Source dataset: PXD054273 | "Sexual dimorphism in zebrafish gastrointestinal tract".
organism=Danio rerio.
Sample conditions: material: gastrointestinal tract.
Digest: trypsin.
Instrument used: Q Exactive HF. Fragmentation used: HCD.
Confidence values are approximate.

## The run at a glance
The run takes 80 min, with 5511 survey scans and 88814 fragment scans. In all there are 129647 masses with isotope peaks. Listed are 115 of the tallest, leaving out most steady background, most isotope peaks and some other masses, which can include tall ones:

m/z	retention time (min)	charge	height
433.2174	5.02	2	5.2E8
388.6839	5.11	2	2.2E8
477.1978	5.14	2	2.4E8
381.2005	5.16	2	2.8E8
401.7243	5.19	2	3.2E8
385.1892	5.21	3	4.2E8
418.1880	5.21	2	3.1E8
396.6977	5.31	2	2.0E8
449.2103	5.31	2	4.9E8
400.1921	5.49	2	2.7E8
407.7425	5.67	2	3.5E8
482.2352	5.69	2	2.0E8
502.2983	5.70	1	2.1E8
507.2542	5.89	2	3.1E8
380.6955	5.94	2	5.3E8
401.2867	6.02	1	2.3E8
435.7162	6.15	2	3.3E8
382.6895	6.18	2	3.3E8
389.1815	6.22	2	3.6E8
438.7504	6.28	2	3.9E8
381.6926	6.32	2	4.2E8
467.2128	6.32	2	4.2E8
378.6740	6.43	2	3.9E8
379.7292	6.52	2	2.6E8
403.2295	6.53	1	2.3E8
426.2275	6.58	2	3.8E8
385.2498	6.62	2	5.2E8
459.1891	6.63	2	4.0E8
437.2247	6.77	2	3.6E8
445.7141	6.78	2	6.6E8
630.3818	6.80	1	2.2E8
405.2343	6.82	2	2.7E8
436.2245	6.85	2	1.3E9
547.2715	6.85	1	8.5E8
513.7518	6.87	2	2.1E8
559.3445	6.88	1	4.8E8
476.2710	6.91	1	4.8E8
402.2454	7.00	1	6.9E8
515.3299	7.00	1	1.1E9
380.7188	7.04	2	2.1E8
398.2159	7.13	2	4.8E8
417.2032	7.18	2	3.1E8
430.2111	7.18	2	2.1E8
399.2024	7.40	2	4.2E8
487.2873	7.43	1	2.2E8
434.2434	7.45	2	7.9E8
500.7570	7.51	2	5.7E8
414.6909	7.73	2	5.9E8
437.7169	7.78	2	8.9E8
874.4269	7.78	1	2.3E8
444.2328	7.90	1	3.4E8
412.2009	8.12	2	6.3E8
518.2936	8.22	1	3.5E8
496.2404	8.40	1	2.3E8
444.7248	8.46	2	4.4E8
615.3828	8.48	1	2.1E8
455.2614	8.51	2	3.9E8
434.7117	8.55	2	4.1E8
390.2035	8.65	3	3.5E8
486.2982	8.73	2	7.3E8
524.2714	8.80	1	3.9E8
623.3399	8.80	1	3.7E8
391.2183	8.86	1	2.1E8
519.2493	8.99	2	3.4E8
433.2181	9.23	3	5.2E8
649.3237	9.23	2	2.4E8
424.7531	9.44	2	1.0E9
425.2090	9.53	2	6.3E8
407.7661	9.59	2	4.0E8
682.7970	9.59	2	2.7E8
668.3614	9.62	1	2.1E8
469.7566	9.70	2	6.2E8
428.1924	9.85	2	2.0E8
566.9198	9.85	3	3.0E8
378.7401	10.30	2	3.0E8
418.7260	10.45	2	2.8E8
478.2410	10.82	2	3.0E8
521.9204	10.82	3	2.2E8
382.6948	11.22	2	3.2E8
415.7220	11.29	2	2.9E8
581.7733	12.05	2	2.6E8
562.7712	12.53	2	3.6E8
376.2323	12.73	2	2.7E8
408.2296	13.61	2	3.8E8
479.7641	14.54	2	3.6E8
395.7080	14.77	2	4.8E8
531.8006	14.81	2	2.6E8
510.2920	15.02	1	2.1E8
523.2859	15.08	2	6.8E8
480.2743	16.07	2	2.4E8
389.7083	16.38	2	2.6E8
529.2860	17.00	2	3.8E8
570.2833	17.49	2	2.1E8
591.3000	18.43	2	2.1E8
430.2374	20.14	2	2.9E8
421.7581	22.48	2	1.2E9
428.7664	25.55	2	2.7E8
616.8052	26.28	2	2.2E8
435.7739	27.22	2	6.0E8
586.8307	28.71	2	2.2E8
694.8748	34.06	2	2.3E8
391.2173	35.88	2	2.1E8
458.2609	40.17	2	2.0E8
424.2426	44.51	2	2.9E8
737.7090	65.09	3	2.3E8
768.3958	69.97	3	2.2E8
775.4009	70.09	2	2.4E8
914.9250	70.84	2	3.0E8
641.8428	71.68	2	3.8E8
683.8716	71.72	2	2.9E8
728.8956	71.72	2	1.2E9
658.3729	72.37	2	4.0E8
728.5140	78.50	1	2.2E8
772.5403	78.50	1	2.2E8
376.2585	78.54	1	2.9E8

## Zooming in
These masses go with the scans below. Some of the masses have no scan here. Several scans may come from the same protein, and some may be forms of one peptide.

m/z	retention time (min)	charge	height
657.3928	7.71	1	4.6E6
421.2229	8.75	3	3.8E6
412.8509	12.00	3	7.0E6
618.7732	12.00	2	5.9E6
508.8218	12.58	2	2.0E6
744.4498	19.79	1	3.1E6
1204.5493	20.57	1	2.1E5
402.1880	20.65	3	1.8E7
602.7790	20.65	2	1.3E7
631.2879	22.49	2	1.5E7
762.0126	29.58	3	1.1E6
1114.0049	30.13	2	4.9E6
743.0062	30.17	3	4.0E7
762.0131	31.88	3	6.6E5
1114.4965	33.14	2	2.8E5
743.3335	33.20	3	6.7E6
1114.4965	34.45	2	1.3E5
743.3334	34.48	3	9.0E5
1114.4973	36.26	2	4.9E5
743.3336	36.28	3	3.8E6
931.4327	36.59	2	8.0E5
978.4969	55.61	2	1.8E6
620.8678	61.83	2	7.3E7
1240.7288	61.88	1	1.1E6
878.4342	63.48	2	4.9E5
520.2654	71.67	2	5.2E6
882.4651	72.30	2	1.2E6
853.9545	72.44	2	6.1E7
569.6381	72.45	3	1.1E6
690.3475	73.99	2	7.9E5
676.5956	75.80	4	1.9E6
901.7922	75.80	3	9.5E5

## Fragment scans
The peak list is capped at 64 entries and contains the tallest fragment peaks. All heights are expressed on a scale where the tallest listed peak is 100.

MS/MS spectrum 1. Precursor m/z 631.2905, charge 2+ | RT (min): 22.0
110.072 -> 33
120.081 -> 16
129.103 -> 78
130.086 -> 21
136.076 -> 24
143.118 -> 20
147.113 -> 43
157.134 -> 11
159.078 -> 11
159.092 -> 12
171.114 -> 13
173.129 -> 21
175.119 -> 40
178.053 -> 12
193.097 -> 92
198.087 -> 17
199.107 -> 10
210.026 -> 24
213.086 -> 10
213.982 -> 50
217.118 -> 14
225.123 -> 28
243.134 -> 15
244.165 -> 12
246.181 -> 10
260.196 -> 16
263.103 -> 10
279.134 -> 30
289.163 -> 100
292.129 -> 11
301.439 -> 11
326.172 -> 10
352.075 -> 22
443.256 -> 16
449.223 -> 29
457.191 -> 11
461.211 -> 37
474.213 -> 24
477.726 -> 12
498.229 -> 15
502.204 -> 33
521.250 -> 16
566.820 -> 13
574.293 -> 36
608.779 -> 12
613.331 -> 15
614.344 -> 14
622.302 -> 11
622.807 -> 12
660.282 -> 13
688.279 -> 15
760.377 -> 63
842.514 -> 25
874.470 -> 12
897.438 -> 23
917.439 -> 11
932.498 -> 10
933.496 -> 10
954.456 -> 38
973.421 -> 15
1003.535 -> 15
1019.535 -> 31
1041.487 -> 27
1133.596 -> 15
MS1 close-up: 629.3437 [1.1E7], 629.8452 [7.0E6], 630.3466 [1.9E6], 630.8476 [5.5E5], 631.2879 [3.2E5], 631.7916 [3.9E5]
Rank 1: [+57.0215]-YSGHWLGDNR (fairly confident, 90%)
Protein: Lysosomal alpha-glucosidase isoform X1 (gaa2, A0A8M3AXU8)
Assigned peaks:
* 289.163 = y2
* 193.097 = a1
* 760.377 = y6
* 175.119 = y1
* 954.456 = y8
* 461.211 = y4
* 574.293 = y5
* 502.204 = b4
* 110.072 = imm. H
* 279.134 = y5-NH3^2
* 449.223 = y7^2
* 1041.487 = y9
* 474.213 = a4
* 136.076 = imm. Y
* 897.438 = y7
* 143.118 = internal LG-CO
* 521.250 = y9^2
* 973.421 = b8
* 688.279 = b5
* 171.114 = internal LG
* 477.726 = y8^2
* 159.092 = imm. W

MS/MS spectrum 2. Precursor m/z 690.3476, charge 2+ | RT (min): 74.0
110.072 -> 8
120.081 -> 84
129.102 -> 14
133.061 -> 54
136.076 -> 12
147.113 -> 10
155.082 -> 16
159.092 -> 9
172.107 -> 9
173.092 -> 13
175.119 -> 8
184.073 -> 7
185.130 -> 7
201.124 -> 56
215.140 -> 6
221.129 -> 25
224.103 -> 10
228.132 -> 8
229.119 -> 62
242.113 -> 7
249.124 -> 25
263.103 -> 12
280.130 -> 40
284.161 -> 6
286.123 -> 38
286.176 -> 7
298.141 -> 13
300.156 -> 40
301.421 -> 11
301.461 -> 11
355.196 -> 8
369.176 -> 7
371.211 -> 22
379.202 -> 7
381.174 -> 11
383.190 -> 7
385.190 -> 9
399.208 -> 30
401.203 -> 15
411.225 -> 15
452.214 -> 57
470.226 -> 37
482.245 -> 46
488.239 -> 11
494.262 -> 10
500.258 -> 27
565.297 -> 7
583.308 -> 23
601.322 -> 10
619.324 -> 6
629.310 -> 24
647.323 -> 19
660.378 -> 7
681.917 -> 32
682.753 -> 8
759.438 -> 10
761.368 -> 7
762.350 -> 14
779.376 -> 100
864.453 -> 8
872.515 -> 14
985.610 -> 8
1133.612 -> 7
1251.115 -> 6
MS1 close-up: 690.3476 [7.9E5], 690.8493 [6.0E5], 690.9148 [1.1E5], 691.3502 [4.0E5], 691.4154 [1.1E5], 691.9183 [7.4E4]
Rank 1: DLATSIPGMLTFN (confident, 99%)
Protein: Lysosomal alpha-glucosidase isoform X1 (gaa2, A0A8M3AXU8)
Assigned peaks:
* 779.376 = y7
* 120.081 = imm. F
* 229.119 = b2
* 201.124 = a2
* 133.061 = y1
* 300.156 = b3
* 280.130 = y2
* 286.123 = internal PGM
* 470.226 = b5-H2O
* 399.208 = internal IPGM
* 500.258 = internal PGMLT
* 221.129 = internal TF-CO
* 249.124 = internal TF
* 583.308 = b6-H2O
* 647.323 = internal PGMLTF
* 155.082 = internal PG
* 401.203 = b4
* 762.350 = y7-NH3
* 173.092 = internal AT
* 263.103 = y2-NH3
* 381.174 = y3
* 488.239 = b5
* 494.262 = y4
* 601.322 = b6
* 355.196 = internal SIPG
* 286.176 = internal LAT
* 185.130 = internal LA
* 383.190 = b4-H2O
* 761.368 = y7-H2O
* 215.140 = internal LT

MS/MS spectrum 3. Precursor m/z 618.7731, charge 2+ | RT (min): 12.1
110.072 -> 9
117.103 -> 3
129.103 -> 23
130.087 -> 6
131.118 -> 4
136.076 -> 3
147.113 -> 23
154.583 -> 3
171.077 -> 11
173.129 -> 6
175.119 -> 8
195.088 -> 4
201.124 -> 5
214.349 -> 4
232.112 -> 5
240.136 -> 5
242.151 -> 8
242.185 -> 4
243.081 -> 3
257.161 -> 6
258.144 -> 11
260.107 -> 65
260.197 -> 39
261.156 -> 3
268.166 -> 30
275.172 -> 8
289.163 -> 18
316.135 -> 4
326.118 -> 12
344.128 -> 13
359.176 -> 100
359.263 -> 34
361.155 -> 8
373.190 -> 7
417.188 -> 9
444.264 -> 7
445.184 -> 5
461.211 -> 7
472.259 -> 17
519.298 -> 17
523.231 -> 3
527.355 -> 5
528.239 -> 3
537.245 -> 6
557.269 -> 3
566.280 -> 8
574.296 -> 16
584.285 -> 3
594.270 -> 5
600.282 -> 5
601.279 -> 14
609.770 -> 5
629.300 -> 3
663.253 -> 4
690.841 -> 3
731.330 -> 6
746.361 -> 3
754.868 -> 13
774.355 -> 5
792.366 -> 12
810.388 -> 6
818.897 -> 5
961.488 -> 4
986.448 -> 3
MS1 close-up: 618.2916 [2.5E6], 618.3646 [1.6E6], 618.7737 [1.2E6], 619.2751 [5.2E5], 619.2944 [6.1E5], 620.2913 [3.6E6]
Relative to scan 1, this peptide measures about 25.03 Da lighter. Shared peaks include scan 1's y1, y2, y4 and y5. Moved by the same mass: that scan's b5 to 663.253.
Rank 1: YSGHW[+31.9898]LGDNR (fairly confident, 90%)
Protein: Lysosomal alpha-glucosidase isoform X1 (gaa2, A0A8M3AXU8)
Assigned peaks:
* 289.163 = y2
* 574.296 = y5
* 792.366 = y6
* 417.188 = b7^2
* 110.072 = imm. H
* 175.119 = y1
* 461.211 = y4
* 537.245 = y9^2
* 609.770 = precursor-H2O^2
* 774.355 = y6-H2O
* 445.184 = b4
* 663.253 = b5
* 136.076 = imm. Y
* 557.269 = y5-NH3
* 528.239 = y9-H2O^2
* 986.448 = y8

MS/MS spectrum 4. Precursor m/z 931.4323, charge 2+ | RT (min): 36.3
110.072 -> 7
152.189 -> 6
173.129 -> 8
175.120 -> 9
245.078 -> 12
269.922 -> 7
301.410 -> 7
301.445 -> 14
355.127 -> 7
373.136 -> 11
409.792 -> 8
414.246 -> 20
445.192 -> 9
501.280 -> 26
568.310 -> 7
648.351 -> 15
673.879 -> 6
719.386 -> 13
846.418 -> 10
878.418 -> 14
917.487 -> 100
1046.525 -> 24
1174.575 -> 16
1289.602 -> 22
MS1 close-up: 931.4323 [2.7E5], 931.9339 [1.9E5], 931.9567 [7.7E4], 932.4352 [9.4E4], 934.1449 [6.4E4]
Rank 1: SIDEQDQEPTAFSPAAR (confident, 99%)
Protein: Lysosomal alpha-glucosidase isoform X1 (gaa2, A0A8M3AXU8)
Assigned peaks:
* 917.487 = y9
* 501.280 = y5
* 1046.525 = y10
* 1289.602 = y12
* 414.246 = y4
* 1174.575 = y11
* 648.351 = y6
* 719.386 = y7
* 245.078 = internal DE
* 373.136 = internal DEQ
* 175.120 = y1
* 445.192 = b4
* 173.129 = a2
* 355.127 = internal DEQ-H2O

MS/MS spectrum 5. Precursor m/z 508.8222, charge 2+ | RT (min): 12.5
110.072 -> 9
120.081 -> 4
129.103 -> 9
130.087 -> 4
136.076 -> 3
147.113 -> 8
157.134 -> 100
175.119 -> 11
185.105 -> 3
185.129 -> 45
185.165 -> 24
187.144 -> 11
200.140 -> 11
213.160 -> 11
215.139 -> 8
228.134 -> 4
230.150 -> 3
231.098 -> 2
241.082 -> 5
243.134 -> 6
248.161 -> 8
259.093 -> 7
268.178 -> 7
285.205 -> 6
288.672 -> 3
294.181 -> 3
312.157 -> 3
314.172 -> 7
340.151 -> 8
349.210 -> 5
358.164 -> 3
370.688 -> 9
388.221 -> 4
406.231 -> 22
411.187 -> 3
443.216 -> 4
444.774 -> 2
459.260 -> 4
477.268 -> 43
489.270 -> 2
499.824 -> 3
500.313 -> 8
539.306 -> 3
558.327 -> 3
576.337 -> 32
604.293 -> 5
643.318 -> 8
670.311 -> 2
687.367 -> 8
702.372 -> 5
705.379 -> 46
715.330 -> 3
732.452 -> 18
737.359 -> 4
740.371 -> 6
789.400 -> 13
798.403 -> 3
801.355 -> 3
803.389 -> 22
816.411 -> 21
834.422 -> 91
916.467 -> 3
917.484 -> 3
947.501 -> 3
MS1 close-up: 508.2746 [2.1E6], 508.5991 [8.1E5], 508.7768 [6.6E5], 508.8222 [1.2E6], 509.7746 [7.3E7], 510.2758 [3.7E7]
Rank 1: KRPFIISR (fairly confident, 90%)
Protein: Lysosomal alpha-glucosidase isoform X1 (gaa2, A0A8M3AXU8)
Assigned peaks:
* 732.452 = y6
* 175.119 = y1
* 500.313 = precursor-NH3^2
* 268.178 = b2-NH3
* 285.205 = b2
* 120.081 = imm. F
* 499.824 = precursor-H2O^2
* 444.774 = y7^2
Further peaks fit a co-eluting peptide: VLAQDDNIK [z=2] - y1 147.113, b2 213.160, y4 489.270, y5 604.293, y7 803.389, y8 916.467

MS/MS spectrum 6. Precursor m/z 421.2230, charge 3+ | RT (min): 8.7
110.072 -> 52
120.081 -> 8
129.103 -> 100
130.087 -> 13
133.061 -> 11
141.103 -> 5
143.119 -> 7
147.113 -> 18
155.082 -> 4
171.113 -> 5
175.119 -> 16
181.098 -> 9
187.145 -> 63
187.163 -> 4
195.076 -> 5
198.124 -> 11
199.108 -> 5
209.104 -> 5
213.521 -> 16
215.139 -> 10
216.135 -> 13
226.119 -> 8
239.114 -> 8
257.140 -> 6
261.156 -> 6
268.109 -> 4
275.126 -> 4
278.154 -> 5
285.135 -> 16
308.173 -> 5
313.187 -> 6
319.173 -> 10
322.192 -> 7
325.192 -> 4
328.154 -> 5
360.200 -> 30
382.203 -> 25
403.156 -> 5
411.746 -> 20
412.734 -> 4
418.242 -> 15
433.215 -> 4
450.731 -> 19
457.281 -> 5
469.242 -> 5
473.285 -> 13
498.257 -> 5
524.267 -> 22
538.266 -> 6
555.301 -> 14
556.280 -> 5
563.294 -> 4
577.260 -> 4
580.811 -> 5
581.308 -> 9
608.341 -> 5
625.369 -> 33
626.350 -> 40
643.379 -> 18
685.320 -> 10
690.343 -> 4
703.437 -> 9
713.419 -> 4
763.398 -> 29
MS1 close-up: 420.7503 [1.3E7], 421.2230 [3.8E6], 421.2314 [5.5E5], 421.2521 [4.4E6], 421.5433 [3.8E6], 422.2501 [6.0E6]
Rank 1: TLFHHAHVSGR (confident, 99%)
Protein: Lysosomal alpha-glucosidase isoform X1 (gaa2, A0A8M3AXU8)
Assigned peaks:
* 187.145 = a2
* 110.072 = imm. H
* 763.398 = y7
* 382.203 = y7^2
* 524.267 = y9^2
* 450.731 = y8^2
* 175.119 = y1
* 418.242 = y4
* 555.301 = y5
* 215.139 = b2
* 319.173 = y3
* 120.081 = imm. F
* 278.154 = y5^2
* 580.811 = y10^2
* 308.173 = internal AHV

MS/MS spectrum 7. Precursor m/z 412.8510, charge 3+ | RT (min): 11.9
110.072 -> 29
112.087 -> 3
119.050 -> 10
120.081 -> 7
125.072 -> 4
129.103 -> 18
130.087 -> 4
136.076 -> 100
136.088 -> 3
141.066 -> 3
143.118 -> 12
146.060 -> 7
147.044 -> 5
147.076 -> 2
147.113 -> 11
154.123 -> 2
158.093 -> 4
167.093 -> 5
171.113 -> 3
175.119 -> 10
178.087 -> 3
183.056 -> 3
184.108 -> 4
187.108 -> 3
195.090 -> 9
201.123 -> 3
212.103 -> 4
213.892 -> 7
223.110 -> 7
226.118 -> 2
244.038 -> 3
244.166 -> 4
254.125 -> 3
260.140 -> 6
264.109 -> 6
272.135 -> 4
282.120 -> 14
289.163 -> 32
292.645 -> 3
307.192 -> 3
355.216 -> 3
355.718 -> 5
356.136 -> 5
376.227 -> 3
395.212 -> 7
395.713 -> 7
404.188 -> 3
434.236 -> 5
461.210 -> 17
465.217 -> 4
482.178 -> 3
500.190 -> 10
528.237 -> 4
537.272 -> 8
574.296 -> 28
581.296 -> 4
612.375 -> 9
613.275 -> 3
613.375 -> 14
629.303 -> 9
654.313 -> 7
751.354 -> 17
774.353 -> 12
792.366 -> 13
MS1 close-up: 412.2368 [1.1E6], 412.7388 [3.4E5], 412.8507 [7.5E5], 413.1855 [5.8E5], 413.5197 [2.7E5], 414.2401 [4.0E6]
The same neutral mass as scan 3, in a different charge state and at about the same time. Shared peaks include that scan's y1, y2, y4, y5 and y6.
Rank 1: YSGHW[+31.9898]LGDNR (fairly confident, 90%)
Protein: Lysosomal alpha-glucosidase isoform X1 (gaa2, A0A8M3AXU8)
Assigned peaks:
* 136.076 = imm. Y
* 289.163 = y2
* 110.072 = imm. H
* 574.296 = y5
* 461.210 = y4
* 282.120 = internal SGH
* 792.366 = y6
* 774.353 = y6-H2O
* 143.118 = internal LG-CO
* 175.119 = y1
* 500.190 = internal SGHW[+31.9898]
* 195.090 = internal GH
* 223.110 = a2
* 264.109 = internal SGH-H2O
* 167.093 = internal GH-CO
* 356.136 = internal HW[+31.9898]
* 465.217 = y7^2
* 272.135 = y2-NH3
* 528.237 = y9-H2O^2
* 158.093 = y1-NH3
* 112.087 = imm. R-NH3
* 404.188 = y3
* 171.113 = internal LG

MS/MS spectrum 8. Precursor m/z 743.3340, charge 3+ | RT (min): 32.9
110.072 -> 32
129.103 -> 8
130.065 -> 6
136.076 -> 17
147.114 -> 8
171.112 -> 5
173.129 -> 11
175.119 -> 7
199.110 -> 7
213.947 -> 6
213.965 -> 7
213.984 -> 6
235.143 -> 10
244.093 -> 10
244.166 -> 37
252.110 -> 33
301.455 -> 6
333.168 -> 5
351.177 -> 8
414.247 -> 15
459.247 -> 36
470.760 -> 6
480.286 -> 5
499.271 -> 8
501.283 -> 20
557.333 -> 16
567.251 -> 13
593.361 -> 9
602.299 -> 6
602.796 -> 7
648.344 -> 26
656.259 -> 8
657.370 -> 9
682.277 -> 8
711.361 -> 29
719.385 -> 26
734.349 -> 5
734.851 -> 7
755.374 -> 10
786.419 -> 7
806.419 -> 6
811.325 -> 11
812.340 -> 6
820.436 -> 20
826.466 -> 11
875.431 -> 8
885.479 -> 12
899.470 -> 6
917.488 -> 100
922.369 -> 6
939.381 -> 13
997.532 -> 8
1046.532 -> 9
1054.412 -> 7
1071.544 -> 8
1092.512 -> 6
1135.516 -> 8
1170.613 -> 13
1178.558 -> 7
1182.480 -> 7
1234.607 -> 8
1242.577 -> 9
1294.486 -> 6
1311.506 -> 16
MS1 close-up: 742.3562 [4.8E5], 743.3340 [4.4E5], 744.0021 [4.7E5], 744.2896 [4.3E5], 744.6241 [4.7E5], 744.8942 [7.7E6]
Against scan 4, this peptide measures about 366.13 Da heavier. Shared peaks include that scan's y1, y4, y5, y6, y7, y9 and y10. Shifted by that mass: that scan's b4 to 811.325 (b7 here).
Rank 1: NHN[+0.9840]SIDEQDQEPTAFSPAAR (fairly confident, 95%)
Protein: Lysosomal alpha-glucosidase isoform X1 (gaa2, A0A8M3AXU8)
Assigned peaks:
* 917.488 = y9
* 459.247 = y9^2
* 252.110 = b2
* 110.072 = imm. H
* 648.344 = y6
* 719.385 = y7
* 501.283 = y5
* 820.436 = y8
* 1311.506 = b11
* 414.247 = y4
* 567.251 = b5
* 939.381 = b8
* 811.325 = b7
* 244.093 = internal QD
* 1046.532 = y10
* 656.259 = b11^2
* 682.277 = b6
* 199.110 = y4-NH3^2
* 1054.412 = b9
* 175.119 = y1
* 1182.480 = b10
* 922.369 = b8-NH3
* 1294.486 = b11-NH3
* 899.470 = y9-H2O

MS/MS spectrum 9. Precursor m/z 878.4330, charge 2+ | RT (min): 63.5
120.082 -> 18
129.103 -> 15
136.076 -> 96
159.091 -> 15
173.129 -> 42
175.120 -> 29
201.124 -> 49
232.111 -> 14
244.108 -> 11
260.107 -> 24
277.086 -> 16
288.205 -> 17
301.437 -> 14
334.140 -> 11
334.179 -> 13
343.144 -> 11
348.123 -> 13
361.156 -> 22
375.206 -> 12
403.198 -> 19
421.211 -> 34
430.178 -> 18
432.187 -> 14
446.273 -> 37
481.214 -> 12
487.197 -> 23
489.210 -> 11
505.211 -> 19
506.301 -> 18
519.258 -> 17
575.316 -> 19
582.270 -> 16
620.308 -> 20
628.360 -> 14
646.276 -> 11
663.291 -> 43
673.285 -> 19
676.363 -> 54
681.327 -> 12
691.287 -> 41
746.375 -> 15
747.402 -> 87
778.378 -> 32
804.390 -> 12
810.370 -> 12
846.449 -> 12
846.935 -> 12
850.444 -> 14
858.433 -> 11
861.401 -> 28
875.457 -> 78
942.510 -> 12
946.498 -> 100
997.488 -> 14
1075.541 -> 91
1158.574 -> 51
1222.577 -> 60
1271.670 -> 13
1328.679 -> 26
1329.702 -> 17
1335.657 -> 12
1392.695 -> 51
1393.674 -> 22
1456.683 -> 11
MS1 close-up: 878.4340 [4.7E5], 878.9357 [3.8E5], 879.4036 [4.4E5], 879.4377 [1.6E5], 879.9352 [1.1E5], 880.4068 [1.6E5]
Rank 1: SLYGLM[+15.9949]EAQATESALR (confident, 99%)
Protein: Lysosomal alpha-glucosidase isoform X1 (gaa2, A0A8M3AXU8)
Assigned peaks:
* 946.498 = y9
* 136.076 = imm. Y
* 1075.541 = y10
* 747.402 = y7
* 875.457 = y8
* 1222.577 = y11
* 676.363 = y6
* 1392.695 = y13
* 1158.574 = y11-CH4SO
* 201.124 = b2
* 173.129 = a2
* 446.273 = y4
* 421.211 = b4
* 778.378 = y14^2
* 175.120 = y1
* 1328.679 = y13-CH4SO
* 575.316 = y5
* 403.198 = b4-H2O
* 288.205 = y2
* 277.086 = internal M[+15.9949]E
* 746.375 = y14-CH4SO^2
* 334.179 = internal LYG
* 348.123 = internal M[+15.9949]EA
* 1271.670 = y12-CH4SO
* 681.327 = b6
* 1335.657 = y12
* 481.214 = internal YGLM[+15.9949]
* 810.370 = b7
* 858.433 = y8-NH3

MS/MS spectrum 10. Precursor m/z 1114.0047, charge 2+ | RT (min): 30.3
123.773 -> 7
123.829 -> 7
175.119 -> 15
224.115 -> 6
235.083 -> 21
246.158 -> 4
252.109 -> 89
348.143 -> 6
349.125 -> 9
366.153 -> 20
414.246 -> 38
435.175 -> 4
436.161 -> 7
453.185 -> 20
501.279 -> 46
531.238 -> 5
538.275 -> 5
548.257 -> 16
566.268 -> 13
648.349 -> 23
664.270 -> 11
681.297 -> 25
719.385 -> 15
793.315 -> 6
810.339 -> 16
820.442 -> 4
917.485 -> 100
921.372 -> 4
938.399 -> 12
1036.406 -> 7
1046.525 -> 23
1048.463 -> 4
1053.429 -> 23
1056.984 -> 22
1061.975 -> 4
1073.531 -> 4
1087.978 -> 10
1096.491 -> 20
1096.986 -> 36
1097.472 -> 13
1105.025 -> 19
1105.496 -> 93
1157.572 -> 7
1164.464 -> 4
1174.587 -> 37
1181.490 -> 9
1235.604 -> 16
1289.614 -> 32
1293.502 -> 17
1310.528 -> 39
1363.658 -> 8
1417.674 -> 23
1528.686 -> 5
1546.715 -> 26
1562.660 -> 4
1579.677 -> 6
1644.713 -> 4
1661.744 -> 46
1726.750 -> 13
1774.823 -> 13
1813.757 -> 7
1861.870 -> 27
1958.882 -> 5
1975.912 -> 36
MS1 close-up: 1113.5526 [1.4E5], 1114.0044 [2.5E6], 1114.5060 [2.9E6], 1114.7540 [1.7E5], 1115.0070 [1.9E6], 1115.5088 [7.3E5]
Against scan 8, the neutral mass is about 0.99 Da lighter. Recurring here: scan 8's b2, y1, y4, y5, y6, y7, y9 and y10. Shifted by that mass: that scan's b5 to 566.268, b6 to 681.297, b7 to 810.339, b8 to 938.399, b9 to 1053.429.
Rank 1: NHNSIDEQDQEPTAFSPAAR (confident, 99%)
Protein: Lysosomal alpha-glucosidase isoform X1 (gaa2, A0A8M3AXU8)
Assigned peaks:
* 917.485 = y9
* 1105.496 = precursor-NH3^2
* 252.109 = b2
* 501.279 = y5
* 1661.744 = y15
* 1310.528 = b11
* 414.246 = y4
* 1174.587 = y11
* 1975.912 = y18
* 1289.614 = y12
* 1861.870 = y17
* 1546.715 = y14
* 681.297 = b6
* 1053.429 = b9
* 1417.674 = y13
* 648.349 = y6
* 1046.525 = y10
* 1056.984 = y19^2
* 235.083 = b2-NH3
* 366.153 = b3
* 453.185 = b4
* 1293.502 = b11-NH3
* 548.257 = b5-H2O
* 810.339 = b7
* 719.385 = y7
* 175.119 = y1
* 566.268 = b5
* 1774.823 = y16
* 938.399 = b8
* 664.270 = b6-NH3
* 349.125 = b3-NH3
* 1181.490 = b10
* 1813.757 = b16
* 436.161 = b4-NH3
* 1036.406 = b9-NH3
* 793.315 = b7-NH3
* 348.143 = b3-H2O
* 1579.677 = b14
* 224.115 = a2
* 1958.882 = y18-NH3
* 538.275 = a5
* 1644.713 = y15-NH3
* 246.158 = y2
* 1048.463 = y19-NH3^2
* 921.372 = b8-NH3
* 435.175 = b4-H2O
* 1164.464 = b10-NH3

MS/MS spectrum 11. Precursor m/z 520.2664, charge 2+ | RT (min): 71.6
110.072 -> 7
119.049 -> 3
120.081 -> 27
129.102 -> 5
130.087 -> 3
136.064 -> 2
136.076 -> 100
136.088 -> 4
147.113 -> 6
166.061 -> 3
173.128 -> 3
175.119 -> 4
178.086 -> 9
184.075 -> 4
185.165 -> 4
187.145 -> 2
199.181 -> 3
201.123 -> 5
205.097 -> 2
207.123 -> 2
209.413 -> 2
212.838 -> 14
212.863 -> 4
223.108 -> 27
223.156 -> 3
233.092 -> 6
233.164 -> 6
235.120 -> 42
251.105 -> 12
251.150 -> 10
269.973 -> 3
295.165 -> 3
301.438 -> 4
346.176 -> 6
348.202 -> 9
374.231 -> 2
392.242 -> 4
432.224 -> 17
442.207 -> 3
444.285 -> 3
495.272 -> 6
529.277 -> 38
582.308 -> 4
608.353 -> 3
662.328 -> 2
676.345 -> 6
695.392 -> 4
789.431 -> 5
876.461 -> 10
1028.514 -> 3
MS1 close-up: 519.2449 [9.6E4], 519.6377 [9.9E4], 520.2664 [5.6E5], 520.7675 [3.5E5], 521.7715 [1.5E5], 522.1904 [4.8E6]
Rank 1: YSLFPHLY (confident, 99%)
Protein: Lysosomal alpha-glucosidase isoform X1 (gaa2, A0A8M3AXU8)
Assigned peaks:
* 136.076 = imm. Y
* 235.120 = internal PH
* 529.277 = y4
* 223.108 = a2
* 120.081 = imm. F
* 432.224 = y3
* 251.105 = b2
* 251.150 = internal HL
* 876.461 = y7
* 348.202 = internal PHL
* 110.072 = imm. H
* 495.272 = internal LFPH
* 233.092 = b2-H2O
* 676.345 = y5
* 346.176 = b3-H2O
* 201.123 = internal SL
* 789.431 = y6
* 223.156 = internal HL-CO
* 173.128 = internal SL-CO
* 295.165 = y2
* 207.123 = internal PH-CO

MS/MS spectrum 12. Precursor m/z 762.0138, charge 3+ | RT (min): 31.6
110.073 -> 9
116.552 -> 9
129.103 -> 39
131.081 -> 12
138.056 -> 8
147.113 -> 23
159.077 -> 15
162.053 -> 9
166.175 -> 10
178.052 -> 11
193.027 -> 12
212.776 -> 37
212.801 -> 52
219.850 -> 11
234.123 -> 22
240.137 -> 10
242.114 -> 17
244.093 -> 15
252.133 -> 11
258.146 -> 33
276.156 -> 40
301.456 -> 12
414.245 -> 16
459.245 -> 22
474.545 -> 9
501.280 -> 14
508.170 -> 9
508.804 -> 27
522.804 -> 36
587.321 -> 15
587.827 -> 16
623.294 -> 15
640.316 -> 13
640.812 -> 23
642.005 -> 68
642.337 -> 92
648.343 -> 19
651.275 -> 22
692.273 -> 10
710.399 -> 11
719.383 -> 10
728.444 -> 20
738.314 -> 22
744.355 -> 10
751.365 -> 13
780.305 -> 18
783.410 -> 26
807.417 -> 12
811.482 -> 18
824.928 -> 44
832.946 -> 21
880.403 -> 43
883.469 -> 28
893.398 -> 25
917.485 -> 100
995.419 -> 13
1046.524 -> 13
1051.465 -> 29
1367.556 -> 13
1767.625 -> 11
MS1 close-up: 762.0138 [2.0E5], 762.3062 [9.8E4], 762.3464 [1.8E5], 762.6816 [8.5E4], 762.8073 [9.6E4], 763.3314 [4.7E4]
Rank 1: NH[+57.0215]NSIDEQDQEPTAFSPAAR (doubtful, 35%)
Protein: Lysosomal alpha-glucosidase isoform X1 (gaa2, A0A8M3AXU8), if the peptide is right
Assigned peaks:
* 917.485 = y9
* 738.314 = b6
* 459.245 = y9^2
* 648.343 = y6
* 414.245 = y4
* 623.294 = b5
* 501.280 = y5
* 1046.524 = y10
* 995.419 = b8
* 1367.556 = b11
* 719.383 = y7
* 110.073 = imm. H

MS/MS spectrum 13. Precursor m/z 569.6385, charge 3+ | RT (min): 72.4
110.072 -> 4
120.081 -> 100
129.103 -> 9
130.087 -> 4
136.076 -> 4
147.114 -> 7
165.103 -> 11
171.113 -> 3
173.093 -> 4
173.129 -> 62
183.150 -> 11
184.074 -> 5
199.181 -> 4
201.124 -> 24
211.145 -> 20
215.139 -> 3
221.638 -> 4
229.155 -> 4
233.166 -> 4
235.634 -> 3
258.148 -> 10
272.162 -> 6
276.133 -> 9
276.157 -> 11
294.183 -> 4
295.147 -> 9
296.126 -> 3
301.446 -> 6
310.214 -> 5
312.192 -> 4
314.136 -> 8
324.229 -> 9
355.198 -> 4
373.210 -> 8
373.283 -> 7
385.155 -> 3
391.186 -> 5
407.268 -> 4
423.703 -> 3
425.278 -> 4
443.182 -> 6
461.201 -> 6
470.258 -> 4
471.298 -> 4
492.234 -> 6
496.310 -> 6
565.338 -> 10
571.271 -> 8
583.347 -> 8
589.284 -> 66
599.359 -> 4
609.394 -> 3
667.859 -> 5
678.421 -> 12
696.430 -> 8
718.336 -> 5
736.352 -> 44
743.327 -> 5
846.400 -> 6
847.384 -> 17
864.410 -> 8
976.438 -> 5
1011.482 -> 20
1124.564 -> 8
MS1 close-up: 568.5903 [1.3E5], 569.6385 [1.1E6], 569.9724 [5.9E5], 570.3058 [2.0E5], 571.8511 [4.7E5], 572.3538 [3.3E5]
Rank 1: TVATPLLFQFPTDEK (confident, 99%)
Protein: Lysosomal alpha-glucosidase isoform X1 (gaa2, A0A8M3AXU8)
Assigned peaks:
* 120.081 = imm. F
* 589.284 = y5
* 173.129 = a2
* 736.352 = y6
* 201.124 = b2
* 211.145 = internal PL
* 1011.482 = y8
* 847.384 = y7-NH3
* 678.421 = b7-H2O
* 276.157 = y2
* 183.150 = internal PL-CO
* 565.338 = b6-H2O
* 258.148 = y2-H2O
* 324.229 = internal PLL
* 276.133 = internal FQ
* 295.147 = y5^2
* 129.103 = y1-H2O
* 696.430 = b7
* 864.410 = y7
* 373.210 = b4
* 1124.564 = y9
* 583.347 = b6
* 314.136 = internal PTD
* 571.271 = y5-H2O
* 147.114 = y1
* 492.234 = y4
* 443.182 = internal PTDE
* 846.400 = y7-H2O
* 272.162 = b3
* 391.186 = y3
* 667.859 = y11^2
* 718.336 = y6-H2O
* 312.192 = internal TPL
* 425.278 = internal TPLL
* 294.183 = internal TPL-H2O
* 173.093 = internal AT
* 130.087 = y1-NH3
* 470.258 = b5
* 599.359 = internal PLLFQ
* 355.198 = b4-H2O
* 471.298 = internal PLLF
* 423.703 = y7-H2O^2
* 171.113 = internal VA
* 296.126 = internal PTD-H2O

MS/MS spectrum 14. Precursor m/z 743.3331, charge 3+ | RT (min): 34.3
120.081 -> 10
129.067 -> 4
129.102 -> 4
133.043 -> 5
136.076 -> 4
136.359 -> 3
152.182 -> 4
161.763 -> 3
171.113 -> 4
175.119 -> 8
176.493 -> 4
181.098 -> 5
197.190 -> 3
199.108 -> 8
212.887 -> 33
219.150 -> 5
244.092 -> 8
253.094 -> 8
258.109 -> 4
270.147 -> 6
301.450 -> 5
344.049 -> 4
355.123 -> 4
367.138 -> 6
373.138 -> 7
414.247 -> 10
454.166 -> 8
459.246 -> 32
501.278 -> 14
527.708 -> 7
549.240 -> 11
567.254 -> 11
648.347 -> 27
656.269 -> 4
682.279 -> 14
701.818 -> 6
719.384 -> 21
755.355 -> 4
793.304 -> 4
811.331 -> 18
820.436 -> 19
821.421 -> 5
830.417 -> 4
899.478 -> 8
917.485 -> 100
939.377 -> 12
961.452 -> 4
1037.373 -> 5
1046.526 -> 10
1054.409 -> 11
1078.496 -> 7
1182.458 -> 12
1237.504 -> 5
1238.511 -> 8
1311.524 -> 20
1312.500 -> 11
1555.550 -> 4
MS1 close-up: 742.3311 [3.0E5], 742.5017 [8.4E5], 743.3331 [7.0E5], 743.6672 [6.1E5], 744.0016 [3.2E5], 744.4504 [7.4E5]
Same precursor as scan 8. A modification may sit on another residue here, which would move the fragments between the two sites. Shared peaks include scan 8's y4, y5, y6, y7, y8, y9, y9^2 and y10.
Rank 1: N[+0.9840]HNSIDEQDQEPTAFSPAAR (confident, 98%)
Protein: Lysosomal alpha-glucosidase isoform X1 (gaa2, A0A8M3AXU8)
Assigned peaks:
* 917.485 = y9
* 459.246 = y9^2
* 648.347 = y6
* 719.384 = y7
* 1311.524 = b11
* 820.436 = y8
* 811.331 = b7
* 682.279 = b6
* 501.278 = y5
* 1182.458 = b10
* 939.377 = b8
* 549.240 = b5-H2O
* 567.254 = b5
* 1054.409 = b9
* 414.247 = y4
* 1046.526 = y10
* 120.081 = imm. F
* 244.092 = internal QD
* 899.478 = y9-H2O
* 199.108 = internal PT
* 253.094 = b2
* 175.119 = y1
* 454.166 = b4
* 373.138 = internal DEQ
* 527.708 = b9^2
* 270.147 = internal PTA
* 367.138 = b3
* 181.098 = internal PT-H2O
* 1037.373 = b9-NH3
* 793.304 = b7-H2O
* 355.123 = internal DEQ-H2O
* 171.113 = internal PT-CO
* 258.109 = internal EQ

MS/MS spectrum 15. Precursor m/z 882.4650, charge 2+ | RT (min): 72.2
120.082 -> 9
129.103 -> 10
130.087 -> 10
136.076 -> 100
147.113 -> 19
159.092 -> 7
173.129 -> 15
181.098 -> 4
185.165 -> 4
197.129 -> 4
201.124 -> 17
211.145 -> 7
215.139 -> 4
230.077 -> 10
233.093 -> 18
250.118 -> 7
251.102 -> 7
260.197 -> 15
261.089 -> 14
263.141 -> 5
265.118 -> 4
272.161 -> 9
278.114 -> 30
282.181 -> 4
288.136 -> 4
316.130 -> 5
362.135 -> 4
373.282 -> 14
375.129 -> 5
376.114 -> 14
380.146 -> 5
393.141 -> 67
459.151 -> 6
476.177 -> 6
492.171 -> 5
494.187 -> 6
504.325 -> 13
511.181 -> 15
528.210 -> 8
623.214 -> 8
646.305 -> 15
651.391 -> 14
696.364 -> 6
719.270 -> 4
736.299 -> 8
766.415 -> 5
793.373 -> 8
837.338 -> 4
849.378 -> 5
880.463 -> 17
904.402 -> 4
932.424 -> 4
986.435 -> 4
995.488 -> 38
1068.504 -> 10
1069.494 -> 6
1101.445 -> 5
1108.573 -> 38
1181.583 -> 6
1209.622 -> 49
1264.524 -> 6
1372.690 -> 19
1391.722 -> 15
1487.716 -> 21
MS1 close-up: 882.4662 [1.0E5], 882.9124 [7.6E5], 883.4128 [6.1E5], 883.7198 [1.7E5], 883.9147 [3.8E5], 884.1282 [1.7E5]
Rank 1: TVATPLLFQFPTD[+57.0215]EK (tentative, 40%); alternatively TVATPLLFQFPTDE[+57.0215]K (doubtful, 35%)
Too few site-determining ions to place the modification firmly.
Protein: Lysosomal alpha-glucosidase isoform X1 (gaa2, A0A8M3AXU8), if the peptide is right
Assigned peaks for the first candidate:
* 147.113 = y1
* 201.124 = b2
* 1391.722 = y11
* 173.129 = a2
* 646.305 = y5
* 1068.504 = y8
* 129.103 = y1-H2O
* 130.087 = y1-NH3
* 272.161 = b3
* 120.082 = imm. F
* 793.373 = y6
* 696.364 = y11^2
* 1181.583 = y9
* 904.402 = y7-NH3

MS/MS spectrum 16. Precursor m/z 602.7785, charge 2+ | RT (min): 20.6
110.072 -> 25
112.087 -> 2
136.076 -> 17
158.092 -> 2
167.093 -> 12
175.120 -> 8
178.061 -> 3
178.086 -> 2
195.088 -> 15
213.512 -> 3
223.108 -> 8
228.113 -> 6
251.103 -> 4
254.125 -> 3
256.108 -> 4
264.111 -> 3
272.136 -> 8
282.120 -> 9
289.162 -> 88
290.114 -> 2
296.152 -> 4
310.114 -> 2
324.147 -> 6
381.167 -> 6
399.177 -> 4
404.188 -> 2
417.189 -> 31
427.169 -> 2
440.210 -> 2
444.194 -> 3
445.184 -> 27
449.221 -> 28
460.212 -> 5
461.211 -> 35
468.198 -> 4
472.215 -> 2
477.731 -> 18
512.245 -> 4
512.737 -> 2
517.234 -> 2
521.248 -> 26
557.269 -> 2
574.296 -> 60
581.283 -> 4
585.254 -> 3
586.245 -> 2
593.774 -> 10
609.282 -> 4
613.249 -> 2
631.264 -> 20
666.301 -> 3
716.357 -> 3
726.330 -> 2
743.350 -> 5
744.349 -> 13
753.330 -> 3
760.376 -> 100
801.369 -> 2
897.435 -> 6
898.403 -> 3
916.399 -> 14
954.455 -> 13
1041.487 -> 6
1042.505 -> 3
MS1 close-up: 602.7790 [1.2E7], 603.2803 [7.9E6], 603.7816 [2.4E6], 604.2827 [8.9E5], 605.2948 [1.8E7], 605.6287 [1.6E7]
Against scan 1, the neutral mass is about 57.02 Da lighter. Recurring here: that scan's y5, y6, y7, y7^2, y8, y8^2, y9 and y9^2. Shifted by that mass: scan 1's b4 to 445.184, b5 to 631.264, b8 to 916.399.
Rank 1: YSGHWLGDNR (confident, 99%)
Protein: Lysosomal alpha-glucosidase isoform X1 (gaa2, A0A8M3AXU8)
Assigned peaks:
* 760.376 = y6
* 289.162 = y2
* 574.296 = y5
* 461.211 = y4
* 417.189 = a4
* 449.221 = y7^2
* 445.184 = b4
* 521.248 = y9^2
* 110.072 = imm. H
* 631.264 = b5
* 477.731 = y8^2
* 136.076 = imm. Y
* 195.088 = internal GH
* 916.399 = b8
* 954.455 = y8
* 744.349 = b6
* 167.093 = internal GH-CO
* 593.774 = precursor-H2O^2
* 282.120 = internal SGH
* 272.136 = y2-NH3
* 223.108 = a2
* 175.120 = y1
* 1041.487 = y9
* 381.167 = internal GHW
* 897.435 = y7
* 324.147 = internal HW
* 743.350 = y6-NH3
* 468.198 = internal SGHW
* 512.245 = y9-H2O^2
* 251.103 = b2
* 296.152 = internal HW-CO
* 716.357 = a6
* 264.111 = internal SGH-H2O
* 427.169 = b4-H2O
* 404.188 = y3
* 726.330 = b6-H2O
* 557.269 = y5-NH3
* 290.114 = b3-H2O
* 112.087 = imm. R-NH3
* 613.249 = b5-H2O
* 158.092 = y1-NH3
* 512.737 = y9-NH3^2
* 801.369 = b7

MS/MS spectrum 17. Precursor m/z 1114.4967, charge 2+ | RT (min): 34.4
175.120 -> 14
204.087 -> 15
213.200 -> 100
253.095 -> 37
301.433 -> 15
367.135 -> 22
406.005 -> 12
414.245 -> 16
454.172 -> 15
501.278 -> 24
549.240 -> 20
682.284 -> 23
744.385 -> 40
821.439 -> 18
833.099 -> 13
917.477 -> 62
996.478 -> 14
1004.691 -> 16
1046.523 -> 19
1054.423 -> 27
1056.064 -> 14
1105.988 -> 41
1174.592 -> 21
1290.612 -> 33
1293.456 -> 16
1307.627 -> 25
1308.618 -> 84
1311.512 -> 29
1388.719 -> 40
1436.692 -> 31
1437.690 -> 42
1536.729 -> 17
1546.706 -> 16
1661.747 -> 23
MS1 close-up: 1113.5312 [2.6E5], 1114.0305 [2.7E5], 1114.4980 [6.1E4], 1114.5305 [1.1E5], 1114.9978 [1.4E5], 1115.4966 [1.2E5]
The same neutral mass as scan 8, in a different charge state. A modification may sit on another residue here, which would move the fragments between the two sites. Recurring here: that scan's b6, b9, b11, y1, y4, y5, y9 and y10.
Rank 1: N[+0.9840]HNSIDEQDQEPTAFSPAAR (fairly confident, 95%)
Protein: Lysosomal alpha-glucosidase isoform X1 (gaa2, A0A8M3AXU8)
Assigned peaks:
* 917.477 = y9
* 1105.988 = precursor-NH3^2
* 253.095 = b2
* 1311.512 = b11
* 1054.423 = b9
* 501.278 = y5
* 682.284 = b6
* 1661.747 = y15
* 367.135 = b3
* 1174.592 = y11
* 549.240 = b5-H2O
* 1046.523 = y10
* 414.245 = y4
* 1546.706 = y14
* 454.172 = b4
* 175.120 = y1

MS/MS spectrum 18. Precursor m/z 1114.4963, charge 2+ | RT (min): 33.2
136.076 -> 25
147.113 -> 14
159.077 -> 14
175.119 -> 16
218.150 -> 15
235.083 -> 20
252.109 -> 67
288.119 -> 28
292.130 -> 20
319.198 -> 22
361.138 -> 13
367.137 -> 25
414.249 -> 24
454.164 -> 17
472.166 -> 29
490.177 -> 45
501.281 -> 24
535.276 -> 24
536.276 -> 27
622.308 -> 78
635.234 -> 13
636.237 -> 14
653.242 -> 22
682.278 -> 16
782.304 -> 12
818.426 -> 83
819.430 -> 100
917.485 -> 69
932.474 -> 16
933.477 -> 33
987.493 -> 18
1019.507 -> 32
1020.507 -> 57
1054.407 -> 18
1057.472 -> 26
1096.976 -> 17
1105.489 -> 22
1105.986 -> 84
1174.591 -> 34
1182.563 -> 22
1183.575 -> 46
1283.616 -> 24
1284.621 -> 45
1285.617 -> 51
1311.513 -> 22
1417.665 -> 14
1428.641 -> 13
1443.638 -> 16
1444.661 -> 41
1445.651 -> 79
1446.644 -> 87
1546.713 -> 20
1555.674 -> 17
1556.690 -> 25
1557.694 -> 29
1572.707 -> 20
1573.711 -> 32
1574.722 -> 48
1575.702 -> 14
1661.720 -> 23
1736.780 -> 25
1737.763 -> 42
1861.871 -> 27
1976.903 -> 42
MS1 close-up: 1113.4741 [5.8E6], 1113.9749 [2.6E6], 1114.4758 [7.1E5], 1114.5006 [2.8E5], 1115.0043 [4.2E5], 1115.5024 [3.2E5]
Same neutral mass as scan 14, in a different charge state. A modification may sit on another residue here, which would move the fragments between the two sites. The peaks in common include that scan's b4, b6, b9, b11, y1, y4, y5 and y9.
Rank 1: NHN[+0.9840]SIDEQDQEPTAFSPAAR (confident, 99%)
Protein: Lysosomal alpha-glucosidase isoform X1 (gaa2, A0A8M3AXU8)
Assigned peaks:
* 1105.986 = precursor-NH3^2
* 917.485 = y9
* 252.109 = b2
* 1976.903 = y18
* 1174.591 = y11
* 1861.871 = y17
* 1057.472 = y19^2
* 367.137 = b3
* 501.281 = y5
* 414.249 = y4
* 1661.720 = y15
* 1105.489 = precursor-H2O^2
* 1311.513 = b11
* 235.083 = b2-NH3
* 1546.713 = y14
* 1054.407 = b9
* 454.164 = b4
* 175.119 = y1
* 682.278 = b6
* 1417.665 = y13
* 782.304 = b14-NH3^2

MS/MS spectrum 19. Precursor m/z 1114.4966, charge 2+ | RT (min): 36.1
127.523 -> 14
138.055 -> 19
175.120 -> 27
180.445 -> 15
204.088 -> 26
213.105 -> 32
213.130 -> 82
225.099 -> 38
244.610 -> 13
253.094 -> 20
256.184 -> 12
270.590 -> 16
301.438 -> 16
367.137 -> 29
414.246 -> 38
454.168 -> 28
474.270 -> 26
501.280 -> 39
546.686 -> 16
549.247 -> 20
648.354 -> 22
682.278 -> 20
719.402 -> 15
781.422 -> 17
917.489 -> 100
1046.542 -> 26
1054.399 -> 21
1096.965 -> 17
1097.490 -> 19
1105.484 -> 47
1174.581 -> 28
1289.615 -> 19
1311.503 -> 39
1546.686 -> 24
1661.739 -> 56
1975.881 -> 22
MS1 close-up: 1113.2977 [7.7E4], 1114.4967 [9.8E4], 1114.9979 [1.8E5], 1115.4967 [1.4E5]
Same precursor as scan 17, but 2 min later. The peaks in common include scan 17's y1, y4, y5, y9, y10, y11, y14 and y15.
Rank 1: N[+0.9840]HNSIDEQDQEPTAFSPAAR (confident, 98%)
Protein: Lysosomal alpha-glucosidase isoform X1 (gaa2, A0A8M3AXU8)
Assigned peaks:
* 917.489 = y9
* 1661.739 = y15
* 1105.484 = precursor-H2O^2
* 501.280 = y5
* 1311.503 = b11
* 414.246 = y4
* 225.099 = a2
* 367.137 = b3
* 1174.581 = y11
* 454.168 = b4
* 175.120 = y1
* 1046.542 = y10
* 1546.686 = y14
* 648.354 = y6
* 1975.881 = y18
* 1054.399 = b9
* 253.094 = b2
* 682.278 = b6
* 549.247 = b5-H2O
* 1289.615 = y12

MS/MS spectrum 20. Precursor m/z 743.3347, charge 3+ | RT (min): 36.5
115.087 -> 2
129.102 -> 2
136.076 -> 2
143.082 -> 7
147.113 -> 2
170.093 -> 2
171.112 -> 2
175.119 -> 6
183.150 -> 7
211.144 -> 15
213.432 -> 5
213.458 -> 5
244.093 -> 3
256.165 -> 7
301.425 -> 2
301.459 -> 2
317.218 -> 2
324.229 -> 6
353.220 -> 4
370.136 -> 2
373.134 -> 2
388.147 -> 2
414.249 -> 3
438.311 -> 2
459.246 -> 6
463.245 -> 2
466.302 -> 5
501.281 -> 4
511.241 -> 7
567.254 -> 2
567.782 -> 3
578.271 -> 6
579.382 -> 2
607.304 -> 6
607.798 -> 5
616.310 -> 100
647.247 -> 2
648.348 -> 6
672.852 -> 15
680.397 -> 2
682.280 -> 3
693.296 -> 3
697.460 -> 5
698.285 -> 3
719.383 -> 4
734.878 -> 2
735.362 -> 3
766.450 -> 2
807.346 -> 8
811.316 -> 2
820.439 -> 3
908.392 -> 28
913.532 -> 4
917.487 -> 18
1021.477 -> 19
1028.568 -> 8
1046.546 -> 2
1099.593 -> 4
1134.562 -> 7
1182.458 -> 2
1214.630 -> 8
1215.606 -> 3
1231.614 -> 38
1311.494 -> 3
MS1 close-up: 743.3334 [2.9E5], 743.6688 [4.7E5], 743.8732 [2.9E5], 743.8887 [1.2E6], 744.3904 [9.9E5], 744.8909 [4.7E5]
The same precursor as scan 8, but 4 min later. A modification may sit on another residue here, which would move the fragments between the two sites. Shared peaks include scan 8's y4, y5, y6, y7, y8, y9, y9^2 and y10.
Rank 1: N[+0.9840]HNSIDEQDQEPTAFSPAAR (tentative, 55%); alternatively NHN[+0.9840]SIDEQDQEPTAFSPAAR (doubtful, 30%)
Too few site-determining ions to place the modification firmly.
Protein: Lysosomal alpha-glucosidase isoform X1 (gaa2, A0A8M3AXU8)
Assigned peaks for the first candidate:
* 917.487 = y9
* 175.119 = y1
* 459.246 = y9^2
* 648.348 = y6
* 719.383 = y7
* 501.281 = y5
* 414.249 = y4
* 820.439 = y8
* 682.280 = b6
* 1311.494 = b11
* 811.316 = b7
* 1182.458 = b10
* 647.247 = b11-H2O^2
* 567.254 = b5
* 1046.546 = y10

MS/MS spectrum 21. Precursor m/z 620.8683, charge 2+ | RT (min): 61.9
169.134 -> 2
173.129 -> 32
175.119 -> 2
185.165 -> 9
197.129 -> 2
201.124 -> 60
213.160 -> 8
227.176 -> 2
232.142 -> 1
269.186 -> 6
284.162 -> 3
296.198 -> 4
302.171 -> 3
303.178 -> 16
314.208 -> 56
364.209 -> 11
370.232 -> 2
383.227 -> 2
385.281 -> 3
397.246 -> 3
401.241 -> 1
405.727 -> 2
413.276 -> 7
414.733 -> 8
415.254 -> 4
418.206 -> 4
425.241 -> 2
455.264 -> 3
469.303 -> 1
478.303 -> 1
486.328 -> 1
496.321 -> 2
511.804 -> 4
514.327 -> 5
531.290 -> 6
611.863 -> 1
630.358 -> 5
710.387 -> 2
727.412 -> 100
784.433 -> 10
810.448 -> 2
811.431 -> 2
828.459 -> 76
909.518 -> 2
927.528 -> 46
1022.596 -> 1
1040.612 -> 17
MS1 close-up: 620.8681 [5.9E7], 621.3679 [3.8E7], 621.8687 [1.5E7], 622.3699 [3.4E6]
Rank 1: SLLVTPVLDAGR (confident, 99%)
Protein: Lysosomal alpha-glucosidase isoform X1 (gaa2, A0A8M3AXU8)
Assigned peaks:
* 727.412 = y7
* 828.459 = y8
* 201.124 = b2
* 314.208 = b3
* 927.528 = y9
* 173.129 = a2
* 1040.612 = y10
* 303.178 = y3
* 364.209 = y7^2
* 185.165 = internal LV-CO
* 213.160 = internal LV
* 414.733 = y8^2
* 413.276 = b4
* 531.290 = y5
* 514.327 = b5
* 630.358 = y6
* 296.198 = b3-H2O
* 511.804 = y10-H2O^2
* 418.206 = y4
* 385.281 = a4
* 455.264 = y9-H2O^2
* 397.246 = internal VTPV
* 175.119 = y1
* 405.727 = y8-H2O^2
* 909.518 = y9-H2O
* 710.387 = y7-NH3
* 197.129 = internal PV
* 810.448 = y8-H2O
* 227.176 = internal LL
* 169.134 = internal PV-CO
* 811.431 = y8-NH3
* 425.241 = internal PVLD
* 486.328 = a5
* 611.863 = precursor-H2O^2
* 1022.596 = y10-H2O
* 232.142 = y2

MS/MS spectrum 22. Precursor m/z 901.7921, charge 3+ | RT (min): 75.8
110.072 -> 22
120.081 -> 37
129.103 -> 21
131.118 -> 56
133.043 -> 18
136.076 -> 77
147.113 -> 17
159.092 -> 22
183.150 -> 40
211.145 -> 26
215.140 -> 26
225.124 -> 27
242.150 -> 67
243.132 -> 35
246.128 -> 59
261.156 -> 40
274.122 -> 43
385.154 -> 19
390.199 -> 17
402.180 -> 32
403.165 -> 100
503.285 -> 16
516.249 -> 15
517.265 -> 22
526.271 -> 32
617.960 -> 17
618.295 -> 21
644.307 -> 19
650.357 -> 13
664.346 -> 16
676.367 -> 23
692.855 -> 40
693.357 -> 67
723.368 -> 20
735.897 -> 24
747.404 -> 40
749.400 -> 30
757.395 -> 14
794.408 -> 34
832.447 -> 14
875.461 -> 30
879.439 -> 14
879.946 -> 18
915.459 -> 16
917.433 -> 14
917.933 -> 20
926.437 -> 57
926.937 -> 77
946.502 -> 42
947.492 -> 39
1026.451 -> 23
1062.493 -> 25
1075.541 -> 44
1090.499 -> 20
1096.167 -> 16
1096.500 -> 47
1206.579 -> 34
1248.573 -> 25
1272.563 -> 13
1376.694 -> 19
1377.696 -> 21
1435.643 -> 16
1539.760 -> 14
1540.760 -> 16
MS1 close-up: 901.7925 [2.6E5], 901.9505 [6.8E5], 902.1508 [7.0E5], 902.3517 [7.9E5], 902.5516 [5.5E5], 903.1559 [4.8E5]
Against scan 9, this peptide measures about 947.50 Da heavier. Shared peaks include scan 9's y6, y7, y8, y9 and y10.
Rank 1: ISVHYNIHSLYGLMEAQATESALR (fairly confident, 90%)
Protein: Lysosomal alpha-glucosidase isoform X1 (gaa2, A0A8M3AXU8)
Assigned peaks:
* 136.076 = imm. Y
* 693.357 = b12^2 M+1
* 1075.541 = y10
* 946.502 = y9
* 692.855 = b12^2
* 747.404 = y7
* 947.492 = b8-NH3
* 1206.579 = y11
* 526.271 = b9^2
* 875.461 = y8
* 749.400 = b13^2
* 676.367 = y6
* 110.072 = imm. H
* 517.265 = b9-H2O^2
* 1377.696 = y13 M+1
* 1376.694 = y13
* 879.946 = b15^2 M+1
* 1540.760 = y14 M+1
* 664.346 = b11^2
* 879.439 = b15^2
* 1539.760 = y14

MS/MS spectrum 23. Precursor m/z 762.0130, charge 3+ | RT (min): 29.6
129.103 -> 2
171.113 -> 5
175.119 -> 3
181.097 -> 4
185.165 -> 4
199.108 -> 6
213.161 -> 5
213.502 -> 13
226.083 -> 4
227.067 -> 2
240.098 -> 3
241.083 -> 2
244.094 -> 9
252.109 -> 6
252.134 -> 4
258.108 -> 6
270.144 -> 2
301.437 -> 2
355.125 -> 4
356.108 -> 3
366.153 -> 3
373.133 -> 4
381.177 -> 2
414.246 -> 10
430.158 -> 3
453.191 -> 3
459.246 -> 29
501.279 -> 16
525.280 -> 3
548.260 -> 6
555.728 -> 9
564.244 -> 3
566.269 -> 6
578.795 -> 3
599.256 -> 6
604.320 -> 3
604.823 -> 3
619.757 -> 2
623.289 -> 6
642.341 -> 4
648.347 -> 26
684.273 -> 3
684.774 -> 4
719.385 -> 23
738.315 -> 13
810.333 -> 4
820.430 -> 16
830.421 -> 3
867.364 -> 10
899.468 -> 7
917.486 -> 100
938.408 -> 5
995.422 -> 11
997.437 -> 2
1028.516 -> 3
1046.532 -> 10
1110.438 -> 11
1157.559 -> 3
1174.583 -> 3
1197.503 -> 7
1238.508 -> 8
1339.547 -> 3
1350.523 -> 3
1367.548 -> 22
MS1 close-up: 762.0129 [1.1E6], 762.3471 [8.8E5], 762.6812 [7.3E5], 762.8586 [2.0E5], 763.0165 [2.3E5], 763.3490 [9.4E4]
Relative to scan 10, this peptide measures about 57.02 Da heavier. The peaks in common include that scan's y1, y4, y5, y6, y7, y9, y10 and y11. Shifted by that mass: that scan's b6 to 738.315, b7 to 867.364, b8 to 995.422, b9 to 1110.438, b10 to 1238.508.
Rank 1: NHNSID[+57.0215]EQDQEPTAFSPAAR (leaning, 70%)
Protein: Lysosomal alpha-glucosidase isoform X1 (gaa2, A0A8M3AXU8), if the peptide is right
Assigned peaks:
* 917.486 = y9
* 459.246 = y9^2
* 648.347 = y6
* 719.385 = y7
* 1367.548 = b11
* 820.430 = y8
* 501.279 = y5
* 738.315 = b6
* 1110.438 = b9
* 995.422 = b8
* 414.246 = y4
* 867.364 = b7
* 1046.532 = y10
* 555.728 = b9^2
* 244.094 = internal QD
* 1238.508 = b10
* 899.468 = y9-H2O
* 199.108 = internal PT
* 566.269 = b5
* 548.260 = b5-H2O
* 258.108 = internal EQ
* 252.109 = b2
* 171.113 = internal PT-CO
* 252.134 = internal PTA-H2O
* 684.774 = b11^2 M+1
* 181.097 = internal PT-H2O
* 810.333 = b14-NH3^2
* 373.133 = internal EQD
* 355.125 = internal EQD-H2O
* 1350.523 = b11-NH3
* 175.119 = y1
* 1174.583 = y11
* 430.158 = internal D[+57.0215]EQ
* 1028.516 = y10-H2O
* 578.795 = y11-H2O^2
* 240.098 = internal EQ-H2O
* 1339.547 = a11
* 366.153 = b3
* 684.273 = b11^2
* 1157.559 = y11-NH3
* 619.757 = b10^2
* 270.144 = internal PTA

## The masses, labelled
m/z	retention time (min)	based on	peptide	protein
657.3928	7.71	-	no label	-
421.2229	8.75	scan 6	TLFHHAHVSGR	gaa2
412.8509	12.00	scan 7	YSGHW[+31.9898]LGDNR	gaa2
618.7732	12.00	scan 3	YSGHW[+31.9898]LGDNR	gaa2
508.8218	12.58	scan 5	KRPFIISR	gaa2
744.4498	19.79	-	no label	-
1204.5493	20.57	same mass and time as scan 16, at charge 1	YSGHWLGDNR	gaa2
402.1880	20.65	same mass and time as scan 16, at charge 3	YSGHWLGDNR	gaa2
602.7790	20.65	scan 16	YSGHWLGDNR	gaa2
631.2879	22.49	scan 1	[+57.0215]-YSGHWLGDNR	gaa2
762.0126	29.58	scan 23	NHNSID[+57.0215]EQDQEPTAFSPAAR (uncertain)	gaa2, if the peptide is right
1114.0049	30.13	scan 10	NHNSIDEQDQEPTAFSPAAR	gaa2
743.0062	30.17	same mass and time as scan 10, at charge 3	NHNSIDEQDQEPTAFSPAAR	gaa2
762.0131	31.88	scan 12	NH[+57.0215]NSIDEQDQEPTAFSPAAR (only a guess)	gaa2, if the peptide is right
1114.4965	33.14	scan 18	NHN[+0.9840]SIDEQDQEPTAFSPAAR	gaa2
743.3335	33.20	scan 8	NHN[+0.9840]SIDEQDQEPTAFSPAAR	gaa2
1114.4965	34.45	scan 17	N[+0.9840]HNSIDEQDQEPTAFSPAAR	gaa2
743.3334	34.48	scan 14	N[+0.9840]HNSIDEQDQEPTAFSPAAR	gaa2
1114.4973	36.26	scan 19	N[+0.9840]HNSIDEQDQEPTAFSPAAR	gaa2
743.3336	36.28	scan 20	N[+0.9840]HNSIDEQDQEPTAFSPAAR (site uncertain)	gaa2
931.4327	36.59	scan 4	SIDEQDQEPTAFSPAAR	gaa2
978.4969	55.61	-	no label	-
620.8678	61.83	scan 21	SLLVTPVLDAGR	gaa2
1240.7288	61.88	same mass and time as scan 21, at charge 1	SLLVTPVLDAGR	gaa2
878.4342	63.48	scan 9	SLYGLM[+15.9949]EAQATESALR	gaa2
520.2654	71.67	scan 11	YSLFPHLY	gaa2
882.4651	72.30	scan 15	TVATPLLFQFPTD[+57.0215]EK (only a guess)	gaa2, if the peptide is right
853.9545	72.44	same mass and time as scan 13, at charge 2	TVATPLLFQFPTDEK	gaa2
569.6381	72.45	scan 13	TVATPLLFQFPTDEK	gaa2
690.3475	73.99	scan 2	DLATSIPGMLTFN	gaa2
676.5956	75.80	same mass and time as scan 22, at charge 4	ISVHYNIHSLYGLMEAQATESALR	gaa2
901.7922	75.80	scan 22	ISVHYNIHSLYGLMEAQATESALR	gaa2

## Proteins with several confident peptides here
- Scans 1, 2, 3, 4, 5, 6, 7, 8, 9, 10, 11, 13, 14, 16, 17, 18, 19, 20, 21 and 22: 11 peptides of Lysosomal alpha-glucosidase isoform X1 (gaa2, A0A8M3AXU8). These scans cover residues 597-620, 625-632, 641-650, 655-667, 705-724, 735-768 and 781-792 of its 966 residues. Scans 12, 15 and 23 may belong here too.